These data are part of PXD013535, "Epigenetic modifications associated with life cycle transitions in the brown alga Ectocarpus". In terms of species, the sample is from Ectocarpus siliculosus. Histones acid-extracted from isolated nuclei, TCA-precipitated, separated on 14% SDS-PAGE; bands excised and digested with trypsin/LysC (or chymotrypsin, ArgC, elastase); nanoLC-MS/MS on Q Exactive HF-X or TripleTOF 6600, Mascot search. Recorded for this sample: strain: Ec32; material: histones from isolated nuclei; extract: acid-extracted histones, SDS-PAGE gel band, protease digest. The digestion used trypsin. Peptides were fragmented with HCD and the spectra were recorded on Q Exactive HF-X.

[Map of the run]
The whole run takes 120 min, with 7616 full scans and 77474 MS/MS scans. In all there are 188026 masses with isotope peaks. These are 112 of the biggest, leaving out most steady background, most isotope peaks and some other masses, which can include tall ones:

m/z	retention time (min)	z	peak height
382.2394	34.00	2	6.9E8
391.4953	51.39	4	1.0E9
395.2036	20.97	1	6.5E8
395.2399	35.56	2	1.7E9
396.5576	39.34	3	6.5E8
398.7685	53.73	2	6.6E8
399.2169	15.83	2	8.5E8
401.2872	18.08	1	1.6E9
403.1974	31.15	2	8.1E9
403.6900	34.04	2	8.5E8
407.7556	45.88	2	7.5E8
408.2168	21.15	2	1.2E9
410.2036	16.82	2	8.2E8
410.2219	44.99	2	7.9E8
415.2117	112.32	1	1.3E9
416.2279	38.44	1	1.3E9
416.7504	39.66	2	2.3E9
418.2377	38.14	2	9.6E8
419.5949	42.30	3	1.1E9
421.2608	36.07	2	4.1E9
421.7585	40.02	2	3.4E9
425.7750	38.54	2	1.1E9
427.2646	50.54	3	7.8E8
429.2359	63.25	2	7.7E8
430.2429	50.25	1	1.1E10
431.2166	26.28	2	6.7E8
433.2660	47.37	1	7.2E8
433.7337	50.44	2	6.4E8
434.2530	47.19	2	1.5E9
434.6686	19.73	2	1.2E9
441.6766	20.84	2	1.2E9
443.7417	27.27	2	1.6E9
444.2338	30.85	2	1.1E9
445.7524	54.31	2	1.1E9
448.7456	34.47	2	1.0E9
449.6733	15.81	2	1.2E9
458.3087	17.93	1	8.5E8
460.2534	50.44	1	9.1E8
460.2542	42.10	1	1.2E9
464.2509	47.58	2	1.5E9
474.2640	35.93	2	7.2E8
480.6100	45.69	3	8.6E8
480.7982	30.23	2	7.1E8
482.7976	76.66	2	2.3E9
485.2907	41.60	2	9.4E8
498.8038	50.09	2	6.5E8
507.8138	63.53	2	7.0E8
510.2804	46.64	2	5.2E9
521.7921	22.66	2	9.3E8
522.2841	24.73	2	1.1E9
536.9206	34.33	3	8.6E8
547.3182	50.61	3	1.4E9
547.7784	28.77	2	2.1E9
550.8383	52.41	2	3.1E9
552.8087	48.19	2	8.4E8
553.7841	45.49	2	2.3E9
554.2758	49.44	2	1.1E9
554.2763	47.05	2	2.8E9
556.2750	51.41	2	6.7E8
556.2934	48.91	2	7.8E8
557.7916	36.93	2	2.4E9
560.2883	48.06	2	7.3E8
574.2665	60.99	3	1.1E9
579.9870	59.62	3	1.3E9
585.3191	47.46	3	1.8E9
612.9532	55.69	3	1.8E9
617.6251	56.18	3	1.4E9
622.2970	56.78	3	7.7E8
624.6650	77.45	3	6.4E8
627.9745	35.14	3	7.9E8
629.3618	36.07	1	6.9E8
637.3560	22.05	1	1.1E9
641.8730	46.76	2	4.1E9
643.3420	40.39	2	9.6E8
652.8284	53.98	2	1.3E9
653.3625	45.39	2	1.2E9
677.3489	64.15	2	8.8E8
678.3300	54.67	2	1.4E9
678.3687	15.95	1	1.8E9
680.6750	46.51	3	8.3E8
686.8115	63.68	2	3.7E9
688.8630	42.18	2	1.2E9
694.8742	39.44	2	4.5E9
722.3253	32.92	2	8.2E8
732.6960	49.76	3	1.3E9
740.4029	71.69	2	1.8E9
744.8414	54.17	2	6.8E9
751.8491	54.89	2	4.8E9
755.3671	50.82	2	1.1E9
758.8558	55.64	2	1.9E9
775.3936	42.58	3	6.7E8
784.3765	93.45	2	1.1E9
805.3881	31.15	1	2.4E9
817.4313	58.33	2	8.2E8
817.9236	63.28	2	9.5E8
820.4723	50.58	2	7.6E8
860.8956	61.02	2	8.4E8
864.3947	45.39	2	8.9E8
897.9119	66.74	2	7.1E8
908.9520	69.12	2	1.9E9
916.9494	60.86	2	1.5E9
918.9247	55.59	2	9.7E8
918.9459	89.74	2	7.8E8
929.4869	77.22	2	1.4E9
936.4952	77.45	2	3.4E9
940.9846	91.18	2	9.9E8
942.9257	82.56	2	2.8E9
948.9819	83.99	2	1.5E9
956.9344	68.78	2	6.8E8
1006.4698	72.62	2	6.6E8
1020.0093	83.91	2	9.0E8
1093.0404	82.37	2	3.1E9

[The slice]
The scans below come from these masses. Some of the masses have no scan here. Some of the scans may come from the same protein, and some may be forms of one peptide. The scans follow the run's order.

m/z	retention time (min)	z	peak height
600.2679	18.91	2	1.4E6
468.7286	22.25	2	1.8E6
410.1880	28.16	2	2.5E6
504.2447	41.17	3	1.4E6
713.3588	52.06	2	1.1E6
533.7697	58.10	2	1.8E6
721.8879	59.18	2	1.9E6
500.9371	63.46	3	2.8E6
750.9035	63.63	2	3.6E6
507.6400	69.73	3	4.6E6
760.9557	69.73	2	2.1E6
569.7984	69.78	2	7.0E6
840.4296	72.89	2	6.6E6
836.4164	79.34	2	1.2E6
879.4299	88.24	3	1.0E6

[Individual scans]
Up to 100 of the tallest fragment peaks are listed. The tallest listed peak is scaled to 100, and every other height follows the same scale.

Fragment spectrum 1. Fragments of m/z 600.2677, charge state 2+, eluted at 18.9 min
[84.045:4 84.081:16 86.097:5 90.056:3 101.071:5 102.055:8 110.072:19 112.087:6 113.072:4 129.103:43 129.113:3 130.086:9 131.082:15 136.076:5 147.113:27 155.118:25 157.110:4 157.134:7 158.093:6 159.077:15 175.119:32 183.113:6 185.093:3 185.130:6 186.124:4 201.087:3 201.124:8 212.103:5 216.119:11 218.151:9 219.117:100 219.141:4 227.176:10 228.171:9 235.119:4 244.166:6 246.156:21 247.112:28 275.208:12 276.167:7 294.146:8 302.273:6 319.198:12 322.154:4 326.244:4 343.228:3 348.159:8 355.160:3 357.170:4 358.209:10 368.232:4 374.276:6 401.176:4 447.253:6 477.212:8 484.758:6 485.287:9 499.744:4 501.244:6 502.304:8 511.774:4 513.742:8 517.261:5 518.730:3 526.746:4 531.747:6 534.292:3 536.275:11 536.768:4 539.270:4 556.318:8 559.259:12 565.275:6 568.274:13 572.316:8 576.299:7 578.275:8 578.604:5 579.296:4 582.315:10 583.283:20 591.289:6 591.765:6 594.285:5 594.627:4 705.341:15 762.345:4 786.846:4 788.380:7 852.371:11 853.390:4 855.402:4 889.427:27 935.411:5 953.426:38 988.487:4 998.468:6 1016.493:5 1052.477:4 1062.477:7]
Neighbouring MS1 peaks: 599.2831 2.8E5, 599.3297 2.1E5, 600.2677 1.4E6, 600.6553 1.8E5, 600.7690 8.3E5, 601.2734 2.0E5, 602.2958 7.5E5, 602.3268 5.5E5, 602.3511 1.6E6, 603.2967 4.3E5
Matched peaks: 147.11 y1, 218.15 y2, 319.20 y3, 447.25 y4, 576.30 y5, 705.34 y6, 852.37 y7, 953.43 y8, 477.21 y8^2, 1052.48 y9, 526.75 y9^2, 247.11 b2, 348.16 b3, 129.10 y1-H2O, 130.09 y1-NH3, 201.12 y2-NH3, 788.38 y7-CH4SO, 889.43 y8-CH4SO, 935.41 y8-H2O, 988.49 y9-CH4SO, 183.11 b2-CH4SO, 219.12 a2, 591.77 p-NH3^2, 84.05 imm(E-H2O), 84.08 imm(K-NH3), 101.07 imm(Q), 102.06 imm(E)
Best hit: M[Oxidation]VTM[Oxidation]EEQTAK
Assignment confidence: confident
Could also be: none in contention

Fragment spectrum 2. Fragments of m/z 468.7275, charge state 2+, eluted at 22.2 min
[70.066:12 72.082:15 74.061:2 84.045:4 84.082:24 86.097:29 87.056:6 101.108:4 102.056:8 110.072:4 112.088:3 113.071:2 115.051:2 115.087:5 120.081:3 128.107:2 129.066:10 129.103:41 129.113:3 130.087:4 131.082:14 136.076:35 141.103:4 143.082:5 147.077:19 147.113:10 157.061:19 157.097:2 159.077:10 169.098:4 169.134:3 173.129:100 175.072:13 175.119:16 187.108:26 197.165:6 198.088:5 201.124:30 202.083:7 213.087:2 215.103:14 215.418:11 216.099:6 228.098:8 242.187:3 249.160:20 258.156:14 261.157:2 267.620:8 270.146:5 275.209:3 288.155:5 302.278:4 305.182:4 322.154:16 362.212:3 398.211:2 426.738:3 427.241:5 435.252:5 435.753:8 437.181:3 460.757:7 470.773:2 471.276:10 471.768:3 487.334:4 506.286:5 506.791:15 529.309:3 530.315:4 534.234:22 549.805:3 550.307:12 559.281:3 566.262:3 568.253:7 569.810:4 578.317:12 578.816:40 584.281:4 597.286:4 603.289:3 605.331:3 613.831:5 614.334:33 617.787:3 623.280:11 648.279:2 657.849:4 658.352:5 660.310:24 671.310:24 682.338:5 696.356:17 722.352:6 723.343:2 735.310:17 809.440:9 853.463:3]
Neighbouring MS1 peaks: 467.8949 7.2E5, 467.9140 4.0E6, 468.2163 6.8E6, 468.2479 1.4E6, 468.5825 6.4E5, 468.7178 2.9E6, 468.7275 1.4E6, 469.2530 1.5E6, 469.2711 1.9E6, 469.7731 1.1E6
Matched peaks: 147.11 y1, 261.16 y2, 566.26 y5, 623.28 y6, 722.35 y7, 215.10 b2, 129.10 y1-H2O, 130.09 y1-NH3, 559.28 y6-CH4SO, 658.35 y7-CH4SO, 187.11 a2, 72.08 imm(V), 84.08 imm(K-NH3), 87.06 imm(N), 101.11 imm(K)
Best hit: DVVGSAM[Oxidation]NK
Assignment confidence: likely
Could also be: none in contention
Likely co-fragmented peptide: SLSNPDM[Oxidation]R (2+), giving 175.12 y1, 201.12 b2, 288.16 b3, 322.15 y2, 437.18 y3, 534.23 y4, 648.28 y5, 735.31 y6

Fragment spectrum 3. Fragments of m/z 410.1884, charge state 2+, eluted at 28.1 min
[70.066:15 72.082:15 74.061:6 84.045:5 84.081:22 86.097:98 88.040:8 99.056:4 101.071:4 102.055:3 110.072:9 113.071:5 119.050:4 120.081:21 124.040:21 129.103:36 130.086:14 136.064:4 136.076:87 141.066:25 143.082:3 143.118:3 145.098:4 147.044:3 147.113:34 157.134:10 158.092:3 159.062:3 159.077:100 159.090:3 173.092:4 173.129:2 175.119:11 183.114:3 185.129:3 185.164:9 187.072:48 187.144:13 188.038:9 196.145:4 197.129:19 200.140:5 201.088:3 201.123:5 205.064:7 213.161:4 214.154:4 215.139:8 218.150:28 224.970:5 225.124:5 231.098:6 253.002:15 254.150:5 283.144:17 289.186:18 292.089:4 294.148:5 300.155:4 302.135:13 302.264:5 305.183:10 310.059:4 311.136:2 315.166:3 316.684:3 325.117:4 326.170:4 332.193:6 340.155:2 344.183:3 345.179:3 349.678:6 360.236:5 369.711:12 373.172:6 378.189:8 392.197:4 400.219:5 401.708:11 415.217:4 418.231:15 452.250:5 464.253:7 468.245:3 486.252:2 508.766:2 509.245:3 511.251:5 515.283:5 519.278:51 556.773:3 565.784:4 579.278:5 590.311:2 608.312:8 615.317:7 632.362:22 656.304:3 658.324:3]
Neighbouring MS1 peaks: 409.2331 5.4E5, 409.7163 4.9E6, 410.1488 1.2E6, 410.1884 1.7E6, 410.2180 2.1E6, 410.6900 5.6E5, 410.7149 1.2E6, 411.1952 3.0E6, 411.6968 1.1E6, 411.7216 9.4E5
Matched peaks: 147.11 y1, 218.15 y2, 305.18 y3, 452.25 y4, 615.32 y5, 205.06 b2, 129.10 y1-H2O, 130.09 y1-NH3, 200.14 y2-H2O, 201.12 y2-NH3, 141.07 b2-CH4SO, 378.19 p-CH4SO^2, 84.08 imm(K-NH3), 120.08 imm(F), 136.08 imm(Y)
Best hit: GM[Oxidation]YFSAK
Assignment confidence: probable
Could also be: none in contention

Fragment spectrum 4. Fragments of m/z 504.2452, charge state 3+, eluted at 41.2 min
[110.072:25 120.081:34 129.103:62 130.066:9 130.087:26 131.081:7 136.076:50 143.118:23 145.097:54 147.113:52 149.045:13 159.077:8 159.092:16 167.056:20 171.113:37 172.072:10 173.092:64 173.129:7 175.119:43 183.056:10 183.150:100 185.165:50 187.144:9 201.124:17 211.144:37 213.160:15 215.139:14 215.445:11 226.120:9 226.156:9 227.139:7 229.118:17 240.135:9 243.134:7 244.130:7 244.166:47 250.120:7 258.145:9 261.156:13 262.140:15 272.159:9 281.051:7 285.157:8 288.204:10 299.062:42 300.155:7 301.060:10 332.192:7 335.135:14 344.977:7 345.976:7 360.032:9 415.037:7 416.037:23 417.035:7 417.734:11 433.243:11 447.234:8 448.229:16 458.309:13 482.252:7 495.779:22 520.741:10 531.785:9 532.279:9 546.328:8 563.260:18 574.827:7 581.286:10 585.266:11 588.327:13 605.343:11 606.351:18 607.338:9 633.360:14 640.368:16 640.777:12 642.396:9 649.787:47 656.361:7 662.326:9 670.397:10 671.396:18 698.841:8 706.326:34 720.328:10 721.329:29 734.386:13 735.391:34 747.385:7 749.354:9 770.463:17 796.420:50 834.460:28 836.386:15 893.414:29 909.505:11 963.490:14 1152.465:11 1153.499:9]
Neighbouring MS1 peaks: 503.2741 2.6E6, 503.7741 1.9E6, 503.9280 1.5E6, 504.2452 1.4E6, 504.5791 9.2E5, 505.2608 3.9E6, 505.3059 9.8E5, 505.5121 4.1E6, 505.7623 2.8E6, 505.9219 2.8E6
Matched peaks: 147.11 y1, 262.14 y2, 520.74 y8^2, 585.27 y9^2, 649.79 y10^2, 706.33 y11^2, 213.16 b2, 129.10 y1-H2O, 130.09 y1-NH3, 244.13 y2-H2O, 640.78 y10-H2O^2, 185.17 a2, 136.08 imm(Y), 159.09 imm(W)
Best hit: VLEEYREGSWDK
Assignment confidence: probable
Could also be: none in contention
Likely co-fragmented peptide: TAVEM[Oxidation]GLLR (2+), giving 173.09 b2, 175.12 y1, 272.16 b3, 288.20 y2, 458.31 y4, 605.34 y5, 734.39 y6

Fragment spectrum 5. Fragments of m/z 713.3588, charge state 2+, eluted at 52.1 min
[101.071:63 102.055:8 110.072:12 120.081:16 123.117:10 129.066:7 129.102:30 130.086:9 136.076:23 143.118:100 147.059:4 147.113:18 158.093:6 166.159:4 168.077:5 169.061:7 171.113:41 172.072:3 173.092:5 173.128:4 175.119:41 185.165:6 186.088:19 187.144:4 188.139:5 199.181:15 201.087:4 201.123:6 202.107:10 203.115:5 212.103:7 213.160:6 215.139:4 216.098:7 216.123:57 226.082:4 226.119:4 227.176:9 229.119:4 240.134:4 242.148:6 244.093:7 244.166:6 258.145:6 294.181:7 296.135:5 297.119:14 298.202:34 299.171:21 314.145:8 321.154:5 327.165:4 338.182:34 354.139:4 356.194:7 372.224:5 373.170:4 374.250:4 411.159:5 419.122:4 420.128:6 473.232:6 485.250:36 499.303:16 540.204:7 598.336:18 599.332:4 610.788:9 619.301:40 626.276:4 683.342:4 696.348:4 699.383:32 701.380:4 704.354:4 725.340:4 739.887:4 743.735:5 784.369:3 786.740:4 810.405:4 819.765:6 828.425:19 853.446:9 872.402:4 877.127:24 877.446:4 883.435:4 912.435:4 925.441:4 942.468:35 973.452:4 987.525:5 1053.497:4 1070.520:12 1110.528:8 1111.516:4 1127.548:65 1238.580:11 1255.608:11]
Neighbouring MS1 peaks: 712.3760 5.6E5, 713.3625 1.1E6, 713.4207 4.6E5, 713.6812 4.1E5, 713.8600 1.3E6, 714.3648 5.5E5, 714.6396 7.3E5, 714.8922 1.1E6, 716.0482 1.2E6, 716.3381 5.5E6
Matched peaks: 175.12 y1, 338.18 y2, 485.25 y3, 598.34 y4, 699.38 y5, 828.43 y6, 942.47 y7, 1070.52 y8, 1127.55 y9, 1255.61 y10, 171.11 b2, 299.17 b3, 356.19 b4, 158.09 y1-NH3, 321.15 y2-NH3, 925.44 y7-NH3, 1053.50 y8-NH3, 1110.53 y9-NH3, 1238.58 y10-NH3, 619.30 y10-H2O^2, 143.12 a2, 704.35 p-H2O^2, 186.09 int(QG), 187.14 int(TL-CO), 215.14 int(TL), 216.10 int(NE-CO), 226.08 int(NE-H2O), 242.15 int(IQ), 244.09 int(NE), 314.15 int(QGQ), 101.07 imm(Q), 102.06 imm(E), 120.08 imm(F), 136.08 imm(Y)
Best hit: GIQGQNETLFYR
Assignment confidence: confident
Could also be: none in contention

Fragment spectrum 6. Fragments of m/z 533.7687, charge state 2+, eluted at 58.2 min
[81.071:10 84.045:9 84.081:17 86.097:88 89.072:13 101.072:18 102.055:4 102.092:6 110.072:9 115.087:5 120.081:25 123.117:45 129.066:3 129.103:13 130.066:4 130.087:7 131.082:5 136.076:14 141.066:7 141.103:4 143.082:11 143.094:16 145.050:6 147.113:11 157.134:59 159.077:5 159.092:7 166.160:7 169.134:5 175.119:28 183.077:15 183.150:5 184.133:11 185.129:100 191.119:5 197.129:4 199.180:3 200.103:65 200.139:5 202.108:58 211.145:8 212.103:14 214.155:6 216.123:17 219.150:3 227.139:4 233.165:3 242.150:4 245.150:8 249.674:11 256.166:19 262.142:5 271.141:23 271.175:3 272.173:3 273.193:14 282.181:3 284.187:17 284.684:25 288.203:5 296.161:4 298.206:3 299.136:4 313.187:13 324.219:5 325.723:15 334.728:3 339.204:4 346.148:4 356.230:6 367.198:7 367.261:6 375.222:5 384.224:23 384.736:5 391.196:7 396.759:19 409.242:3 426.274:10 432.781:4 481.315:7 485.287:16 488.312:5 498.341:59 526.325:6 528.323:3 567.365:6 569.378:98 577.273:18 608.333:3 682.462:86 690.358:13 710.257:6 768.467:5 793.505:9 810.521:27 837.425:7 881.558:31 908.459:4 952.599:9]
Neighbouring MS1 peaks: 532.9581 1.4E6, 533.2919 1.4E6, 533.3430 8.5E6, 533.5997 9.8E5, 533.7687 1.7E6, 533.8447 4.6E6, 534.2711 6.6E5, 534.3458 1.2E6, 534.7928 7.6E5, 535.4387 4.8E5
Matched peaks: 175.12 y1, 391.20 y3, 577.27 y4, 690.36 y5, 837.43 y6, 908.46 y7, 159.08 b2, 141.07 b2-H2O, 212.10 b3-H2O, 131.08 a2, 84.05 imm(E-H2O), 86.10 imm(L/I), 102.06 imm(E), 120.08 imm(F), 159.09 imm(W)
Best hit: GTAFLWSER
Assignment confidence: confident
Could also be: none in contention
Likely co-fragmented peptide: LAAQIAPIIR (2+), giving 185.13 b2, 256.17 b3, 288.20 y2, 384.22 b4, 498.34 y4, 569.38 y5, 682.46 y6, 810.52 y7, 881.56 y8, 952.60 y9

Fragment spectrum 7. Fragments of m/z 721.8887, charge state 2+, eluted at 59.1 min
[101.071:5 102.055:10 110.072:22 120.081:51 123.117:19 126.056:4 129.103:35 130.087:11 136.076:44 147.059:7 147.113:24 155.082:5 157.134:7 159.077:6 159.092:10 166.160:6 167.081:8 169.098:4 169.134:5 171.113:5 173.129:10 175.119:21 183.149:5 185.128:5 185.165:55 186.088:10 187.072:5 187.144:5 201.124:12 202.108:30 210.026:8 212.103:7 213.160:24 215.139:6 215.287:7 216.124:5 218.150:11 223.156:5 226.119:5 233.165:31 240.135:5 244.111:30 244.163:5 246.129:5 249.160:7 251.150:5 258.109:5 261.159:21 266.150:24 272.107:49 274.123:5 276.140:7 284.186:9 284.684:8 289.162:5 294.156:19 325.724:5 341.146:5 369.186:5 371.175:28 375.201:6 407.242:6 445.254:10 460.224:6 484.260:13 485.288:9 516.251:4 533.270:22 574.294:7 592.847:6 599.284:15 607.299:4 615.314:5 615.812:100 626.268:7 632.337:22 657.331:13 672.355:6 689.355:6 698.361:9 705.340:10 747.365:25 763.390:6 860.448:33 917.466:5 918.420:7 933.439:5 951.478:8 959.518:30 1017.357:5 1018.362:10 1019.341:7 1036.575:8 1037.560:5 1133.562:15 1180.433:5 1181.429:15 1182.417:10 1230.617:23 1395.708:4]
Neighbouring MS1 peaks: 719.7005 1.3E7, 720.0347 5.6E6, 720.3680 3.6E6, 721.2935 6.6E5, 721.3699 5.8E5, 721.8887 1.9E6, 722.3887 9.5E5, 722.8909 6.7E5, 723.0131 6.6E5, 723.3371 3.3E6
Matched peaks: 147.11 y1, 261.16 y2, 375.20 y3, 533.27 y5, 632.34 y6, 747.37 y7, 860.45 y8, 959.52 y9, 1133.56 y10, 1230.62 y11, 615.81 y11^2, 672.36 y12^2, 213.16 b2, 484.26 b4, 129.10 y1-H2O, 130.09 y1-NH3, 615.31 y6-NH3, 607.30 y11-NH3^2, 185.17 a2, 371.18 int(PC[Propionamide]V), 599.28 int(PC[Propionamide]VID)
Best hit: VLPC[Propionamide]VIDVGTNNK
Assignment confidence: probable
Could also be: none in contention

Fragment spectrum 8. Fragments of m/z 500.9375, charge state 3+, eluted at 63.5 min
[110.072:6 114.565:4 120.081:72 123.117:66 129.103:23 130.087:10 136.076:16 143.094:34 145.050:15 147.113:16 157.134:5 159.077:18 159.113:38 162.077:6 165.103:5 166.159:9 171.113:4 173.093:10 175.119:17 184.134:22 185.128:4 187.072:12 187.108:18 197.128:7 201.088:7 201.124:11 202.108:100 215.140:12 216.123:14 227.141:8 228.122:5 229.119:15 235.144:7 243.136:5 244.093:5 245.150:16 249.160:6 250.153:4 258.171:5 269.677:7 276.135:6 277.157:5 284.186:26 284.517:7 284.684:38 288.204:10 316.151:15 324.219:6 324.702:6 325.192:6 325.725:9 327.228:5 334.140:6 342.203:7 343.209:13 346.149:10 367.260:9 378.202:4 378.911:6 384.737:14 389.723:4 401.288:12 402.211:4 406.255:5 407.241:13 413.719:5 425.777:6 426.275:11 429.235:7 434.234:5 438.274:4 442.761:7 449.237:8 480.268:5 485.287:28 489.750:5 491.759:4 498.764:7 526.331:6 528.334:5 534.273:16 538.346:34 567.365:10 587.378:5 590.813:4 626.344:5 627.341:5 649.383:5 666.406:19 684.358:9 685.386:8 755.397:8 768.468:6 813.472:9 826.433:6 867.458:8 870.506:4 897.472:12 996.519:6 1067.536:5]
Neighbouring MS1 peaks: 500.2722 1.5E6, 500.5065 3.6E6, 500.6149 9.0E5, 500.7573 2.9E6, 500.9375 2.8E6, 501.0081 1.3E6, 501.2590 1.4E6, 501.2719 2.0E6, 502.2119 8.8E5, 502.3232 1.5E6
Matched peaks: 175.12 y1, 343.21 y3, 480.27 y4, 627.34 y5, 684.36 y6, 755.40 y7, 378.20 y7^2, 826.43 y8, 413.72 y8^2, 897.47 y9, 449.24 y9^2, 229.12 b2, 342.20 b3, 201.12 a2, 110.07 imm(H), 120.08 imm(F), 136.08 imm(Y)
Best hit: LDLYVAAAGFHPAR
Assignment confidence: confident
Could also be: none in contention
Likely co-fragmented peptide: SVELFNELAEDADKYKK (4+), giving 147.11 y1, 187.11 b2, 316.15 b3, 429.24 b4, 438.27 y3, 867.46 y7, 1067.54 y9

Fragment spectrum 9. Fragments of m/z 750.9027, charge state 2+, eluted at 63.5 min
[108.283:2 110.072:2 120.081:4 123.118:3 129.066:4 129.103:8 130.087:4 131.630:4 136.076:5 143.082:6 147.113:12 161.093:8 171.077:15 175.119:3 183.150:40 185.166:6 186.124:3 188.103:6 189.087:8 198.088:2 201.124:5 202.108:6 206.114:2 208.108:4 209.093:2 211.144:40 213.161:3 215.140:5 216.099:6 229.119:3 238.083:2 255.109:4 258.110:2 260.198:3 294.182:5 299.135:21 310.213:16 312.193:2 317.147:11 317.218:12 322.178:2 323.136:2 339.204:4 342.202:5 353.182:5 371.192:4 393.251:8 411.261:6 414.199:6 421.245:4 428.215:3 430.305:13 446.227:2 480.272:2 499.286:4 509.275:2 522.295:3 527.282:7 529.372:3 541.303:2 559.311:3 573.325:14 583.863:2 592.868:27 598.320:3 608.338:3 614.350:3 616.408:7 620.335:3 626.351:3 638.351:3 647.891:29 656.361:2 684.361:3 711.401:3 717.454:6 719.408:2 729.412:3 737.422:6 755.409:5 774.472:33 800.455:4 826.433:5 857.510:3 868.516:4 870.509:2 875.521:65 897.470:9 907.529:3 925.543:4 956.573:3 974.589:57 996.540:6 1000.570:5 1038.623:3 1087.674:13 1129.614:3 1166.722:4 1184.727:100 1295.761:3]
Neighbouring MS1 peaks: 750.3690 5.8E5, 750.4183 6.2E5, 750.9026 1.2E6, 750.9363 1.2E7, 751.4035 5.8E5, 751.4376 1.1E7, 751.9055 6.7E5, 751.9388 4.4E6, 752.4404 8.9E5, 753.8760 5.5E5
Same neutral mass as scan 8, in a different charge state and at about the same time. The peaks in common include that scan's b2, b3, y1, y4, y6, y8 and y9.
Matched peaks: 175.12 y1, 480.27 y4, 684.36 y6, 826.43 y8, 897.47 y9, 996.54 y10, 229.12 b2, 342.20 b3, 201.12 a2, 110.07 imm(H), 120.08 imm(F), 136.08 imm(Y)
Best hit: LDLYVAAAGFHPAR
Assignment confidence: probable
Could also be: none in contention
Likely co-fragmented peptide: ELQESLNIPESIK (2+), giving 147.11 y1, 260.20 y2, 371.19 b3, 573.33 y5, 800.46 y7, 1000.57 y9, 1129.61 y10

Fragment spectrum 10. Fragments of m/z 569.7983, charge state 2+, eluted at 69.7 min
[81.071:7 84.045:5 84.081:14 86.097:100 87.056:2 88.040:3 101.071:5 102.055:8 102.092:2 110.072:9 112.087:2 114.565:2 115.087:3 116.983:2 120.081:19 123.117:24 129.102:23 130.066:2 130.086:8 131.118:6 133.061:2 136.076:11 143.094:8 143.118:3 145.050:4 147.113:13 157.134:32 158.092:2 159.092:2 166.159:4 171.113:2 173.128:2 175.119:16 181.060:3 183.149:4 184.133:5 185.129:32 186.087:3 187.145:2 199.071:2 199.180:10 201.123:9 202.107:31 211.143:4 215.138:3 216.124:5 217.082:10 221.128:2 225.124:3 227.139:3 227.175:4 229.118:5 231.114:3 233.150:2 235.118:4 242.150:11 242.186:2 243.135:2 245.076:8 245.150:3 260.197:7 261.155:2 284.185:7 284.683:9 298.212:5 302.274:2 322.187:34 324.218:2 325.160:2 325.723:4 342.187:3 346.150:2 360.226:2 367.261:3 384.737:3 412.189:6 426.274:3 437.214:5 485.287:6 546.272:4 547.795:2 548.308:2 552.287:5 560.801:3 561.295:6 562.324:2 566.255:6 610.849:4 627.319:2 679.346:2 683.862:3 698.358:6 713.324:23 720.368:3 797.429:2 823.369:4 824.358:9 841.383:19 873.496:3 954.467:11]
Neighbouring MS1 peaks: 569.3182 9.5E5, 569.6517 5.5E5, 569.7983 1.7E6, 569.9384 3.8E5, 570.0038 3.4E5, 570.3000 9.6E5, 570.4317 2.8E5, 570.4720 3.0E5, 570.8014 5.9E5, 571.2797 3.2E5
Matched peaks: 175.12 y1, 322.19 y2, 437.21 y3, 566.26 y4, 713.32 y5, 841.38 y6, 954.47 y7, 185.13 b2, 298.21 b3, 426.27 b4, 158.09 y1-NH3, 823.37 y6-H2O, 824.36 y6-NH3, 412.19 y6-H2O^2, 157.13 a2, 199.18 int(LI-CO), 217.08 int(ED-CO), 227.18 int(LI), 242.15 int(IQ), 245.08 int(ED), 84.05 imm(E-H2O), 86.10 imm(L/I), 88.04 imm(D), 101.07 imm(Q), 102.06 imm(E), 112.09 imm(R-NH3), 120.08 imm(F)
Best hit: ALIQFEDFR
Assignment confidence: confident
Could also be: none in contention

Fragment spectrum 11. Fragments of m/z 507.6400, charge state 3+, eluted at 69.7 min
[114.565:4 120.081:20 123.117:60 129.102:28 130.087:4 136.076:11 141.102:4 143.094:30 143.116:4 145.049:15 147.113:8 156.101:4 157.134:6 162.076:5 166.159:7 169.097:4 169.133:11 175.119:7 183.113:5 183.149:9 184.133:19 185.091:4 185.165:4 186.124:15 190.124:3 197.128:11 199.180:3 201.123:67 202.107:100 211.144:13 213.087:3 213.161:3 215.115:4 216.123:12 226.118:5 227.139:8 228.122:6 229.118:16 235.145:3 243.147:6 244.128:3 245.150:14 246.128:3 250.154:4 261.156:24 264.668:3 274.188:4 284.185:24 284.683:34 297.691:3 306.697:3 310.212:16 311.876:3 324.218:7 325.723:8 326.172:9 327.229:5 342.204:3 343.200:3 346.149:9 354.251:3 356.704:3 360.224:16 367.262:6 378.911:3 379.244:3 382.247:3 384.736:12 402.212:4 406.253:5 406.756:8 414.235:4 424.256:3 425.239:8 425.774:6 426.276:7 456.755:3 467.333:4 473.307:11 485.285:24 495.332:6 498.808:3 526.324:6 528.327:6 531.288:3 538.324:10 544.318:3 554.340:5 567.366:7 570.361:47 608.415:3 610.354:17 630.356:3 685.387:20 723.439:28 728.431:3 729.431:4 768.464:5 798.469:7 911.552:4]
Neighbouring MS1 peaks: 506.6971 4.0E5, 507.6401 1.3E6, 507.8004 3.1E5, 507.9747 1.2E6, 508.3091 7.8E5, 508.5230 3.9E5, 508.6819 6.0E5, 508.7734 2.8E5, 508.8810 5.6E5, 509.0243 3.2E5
Matched peaks: 147.11 y1, 261.16 y2, 360.22 y3, 473.31 y4, 570.36 y5, 685.39 y6, 343.20 y6^2, 798.47 y7, 911.55 y8, 554.34 y10^2, 229.12 b2, 414.24 b4, 610.35 b6, 723.44 b7, 129.10 y1-H2O, 130.09 y1-NH3, 243.15 y2-H2O, 244.13 y2-NH3, 201.12 a2, 310.21 int(PVL), 326.17 int(LDP), 342.20 int(LLD), 382.25 int(GKPV), 424.26 int(PLVN), 425.24 int(DPLV), 538.32 int(PVLLD)
Best hit: DLGKPVLLDPLVNK
Assignment confidence: confident
Could also be: none in contention

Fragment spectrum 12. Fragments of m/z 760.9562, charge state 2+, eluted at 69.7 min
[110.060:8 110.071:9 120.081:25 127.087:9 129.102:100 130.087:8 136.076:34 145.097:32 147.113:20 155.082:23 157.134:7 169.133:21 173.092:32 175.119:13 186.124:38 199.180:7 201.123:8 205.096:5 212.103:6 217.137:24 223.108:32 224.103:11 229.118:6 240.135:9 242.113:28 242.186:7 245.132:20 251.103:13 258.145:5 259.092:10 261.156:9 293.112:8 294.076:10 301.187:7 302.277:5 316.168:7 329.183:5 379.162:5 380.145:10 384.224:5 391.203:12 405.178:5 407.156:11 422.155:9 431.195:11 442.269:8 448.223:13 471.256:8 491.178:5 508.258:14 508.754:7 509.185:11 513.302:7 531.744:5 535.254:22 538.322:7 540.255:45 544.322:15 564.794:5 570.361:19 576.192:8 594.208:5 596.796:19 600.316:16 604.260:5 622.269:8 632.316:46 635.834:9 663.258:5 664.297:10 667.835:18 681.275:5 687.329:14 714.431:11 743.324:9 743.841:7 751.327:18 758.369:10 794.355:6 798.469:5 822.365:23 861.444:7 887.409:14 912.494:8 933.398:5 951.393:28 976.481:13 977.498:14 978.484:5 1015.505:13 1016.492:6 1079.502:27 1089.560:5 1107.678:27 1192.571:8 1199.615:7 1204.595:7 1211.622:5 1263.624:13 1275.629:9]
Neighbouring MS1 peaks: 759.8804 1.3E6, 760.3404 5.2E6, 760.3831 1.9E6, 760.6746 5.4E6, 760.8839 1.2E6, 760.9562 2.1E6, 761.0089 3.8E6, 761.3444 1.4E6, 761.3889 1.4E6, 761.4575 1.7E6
Same neutral mass as scan 11, in a different charge state and at about the same time. The peaks in common include scan 11's b2, y1, y2, y5 and y7.
Matched peaks: 147.11 y1, 261.16 y2, 570.36 y5, 798.47 y7, 1107.68 y10, 229.12 b2, 129.10 y1-H2O, 130.09 y1-NH3, 201.12 a2, 258.15 a3
Best hit: DLGKPVLLDPLVNK
Assignment confidence: probable
Could also be: none in contention

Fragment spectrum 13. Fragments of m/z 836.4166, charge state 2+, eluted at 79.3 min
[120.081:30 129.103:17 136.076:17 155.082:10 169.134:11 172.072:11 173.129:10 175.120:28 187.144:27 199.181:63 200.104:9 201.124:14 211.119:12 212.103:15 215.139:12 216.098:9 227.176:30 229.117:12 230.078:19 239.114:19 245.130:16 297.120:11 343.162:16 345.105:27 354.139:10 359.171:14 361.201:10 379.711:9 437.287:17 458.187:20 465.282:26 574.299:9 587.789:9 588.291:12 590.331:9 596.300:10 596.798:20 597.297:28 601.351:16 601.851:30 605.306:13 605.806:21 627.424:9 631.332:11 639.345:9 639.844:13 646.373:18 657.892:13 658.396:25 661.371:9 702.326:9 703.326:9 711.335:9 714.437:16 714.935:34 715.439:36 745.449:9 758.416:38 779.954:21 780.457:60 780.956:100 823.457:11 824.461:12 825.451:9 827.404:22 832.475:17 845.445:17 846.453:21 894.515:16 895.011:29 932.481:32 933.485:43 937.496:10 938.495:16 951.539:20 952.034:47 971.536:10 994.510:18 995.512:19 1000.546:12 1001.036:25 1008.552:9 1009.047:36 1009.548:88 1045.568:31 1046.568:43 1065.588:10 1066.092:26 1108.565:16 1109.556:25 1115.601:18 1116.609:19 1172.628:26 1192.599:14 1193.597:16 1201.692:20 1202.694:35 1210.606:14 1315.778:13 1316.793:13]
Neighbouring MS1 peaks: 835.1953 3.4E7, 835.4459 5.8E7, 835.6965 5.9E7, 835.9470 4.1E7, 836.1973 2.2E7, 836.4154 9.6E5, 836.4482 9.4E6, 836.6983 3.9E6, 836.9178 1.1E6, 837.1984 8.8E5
Matched peaks: 175.12 y1, 361.20 y2, 646.37 y5, 745.45 y6, 832.48 y7, 1115.60 y9, 1172.63 y10, 200.10 b2, 1000.55 y8-H2O, 297.12 b3-NH3, 354.14 b4-NH3, 827.40 p-H2O^2, 1116.61 y9 M+1
Best hit: QANGEGPWSVATLWR
Assignment confidence: probable
Could also be: none in contention

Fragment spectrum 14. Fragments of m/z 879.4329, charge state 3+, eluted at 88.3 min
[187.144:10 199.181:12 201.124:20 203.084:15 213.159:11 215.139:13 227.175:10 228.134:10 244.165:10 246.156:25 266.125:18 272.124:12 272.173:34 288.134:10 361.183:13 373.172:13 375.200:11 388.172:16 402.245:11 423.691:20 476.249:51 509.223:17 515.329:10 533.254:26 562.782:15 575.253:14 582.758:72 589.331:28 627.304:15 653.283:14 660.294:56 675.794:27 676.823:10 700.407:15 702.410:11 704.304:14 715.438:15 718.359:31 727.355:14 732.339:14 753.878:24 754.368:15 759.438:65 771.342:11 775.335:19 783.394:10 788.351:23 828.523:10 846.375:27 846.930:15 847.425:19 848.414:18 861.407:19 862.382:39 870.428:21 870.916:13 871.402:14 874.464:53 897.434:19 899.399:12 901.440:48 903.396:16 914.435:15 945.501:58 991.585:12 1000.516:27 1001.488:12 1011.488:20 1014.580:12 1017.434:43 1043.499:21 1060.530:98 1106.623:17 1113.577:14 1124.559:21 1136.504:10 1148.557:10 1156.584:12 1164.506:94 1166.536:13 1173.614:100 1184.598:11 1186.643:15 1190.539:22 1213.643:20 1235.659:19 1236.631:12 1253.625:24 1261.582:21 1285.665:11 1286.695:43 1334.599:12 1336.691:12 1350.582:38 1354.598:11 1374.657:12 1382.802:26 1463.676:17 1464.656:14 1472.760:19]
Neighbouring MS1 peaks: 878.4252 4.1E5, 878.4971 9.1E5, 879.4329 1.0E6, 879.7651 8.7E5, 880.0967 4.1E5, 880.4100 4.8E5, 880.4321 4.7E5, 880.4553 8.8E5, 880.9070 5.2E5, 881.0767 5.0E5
Matched peaks: 246.16 y2, 375.20 y3, 476.25 y4, 589.33 y5, 702.41 y6, 759.44 y7, 874.46 y8, 945.50 y9, 1060.53 y10, 1173.61 y11, 1286.70 y12, 1472.76 y13, 266.13 b3, 575.25 b6, 288.13 b6^2, 704.30 b7, 775.34 b8, 388.17 b8^2, 846.38 b9, 423.69 b9^2, 903.40 b10, 1017.43 b11, 509.22 b11^2, 1164.51 b12, 582.76 b12^2, 1350.58 b13, 675.79 b13^2, 1463.68 b14, 732.34 b14^2, 1043.50 y10-NH3, 1156.58 y11-NH3, 187.14 int(IT-CO), 199.18 int(IL-CO), 215.14 int(IT), 227.18 int(IL), 272.12 int(EAA)
Best hit: HGAPPDEAAGNFWILDADGLITEAR
Assignment confidence: confident
Could also be: none in contention

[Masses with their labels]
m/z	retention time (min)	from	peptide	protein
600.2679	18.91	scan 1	M[Oxidation]VTM[Oxidation]EEQTAK	Malate dehydrogenase (D8LQY1)
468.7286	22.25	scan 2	DVVGSAM[Oxidation]NK (uncertain)	Uncharacterized protein (D7G1W6), if the peptide is right
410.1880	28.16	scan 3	GM[Oxidation]YFSAK	Malate dehydrogenase (D8LQY1)
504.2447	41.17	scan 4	VLEEYREGSWDK	Malate dehydrogenase (D8LQY1)
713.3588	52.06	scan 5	GIQGQNETLFYR	Malate dehydrogenase (D8LQY1)
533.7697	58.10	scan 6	GTAFLWSER	Malate dehydrogenase (D8LQY1)
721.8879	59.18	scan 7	VLPC[Propionamide]VIDVGTNNK	Malate dehydrogenase (D8LQY1)
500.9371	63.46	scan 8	LDLYVAAAGFHPAR	Malate dehydrogenase (D8LQY1)
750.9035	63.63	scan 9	LDLYVAAAGFHPAR	Malate dehydrogenase (D8LQY1)
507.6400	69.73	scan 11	DLGKPVLLDPLVNK	Malate dehydrogenase (D8LQY1)
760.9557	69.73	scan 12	DLGKPVLLDPLVNK	Malate dehydrogenase (D8LQY1)
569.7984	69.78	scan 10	ALIQFEDFR	Malate dehydrogenase (D8LQY1)
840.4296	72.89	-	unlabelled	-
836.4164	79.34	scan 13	QANGEGPWSVATLWR	Uncharacterized protein (D7G1W6)
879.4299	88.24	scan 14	HGAPPDEAAGNFWILDADGLITEAR	Malate dehydrogenase (D8LQY1)

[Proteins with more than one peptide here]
- Scans 1, 3, 4, 5, 6, 7, 8, 9, 10, 11, 12 and 14: 10 peptides of Malate dehydrogenase (Esi_0061_0051, D8LQY1). These scans cover residues 74-96, 109-130, 157-168, 202-208, 254-280, 319-327 and 393-417 of its 453 residues.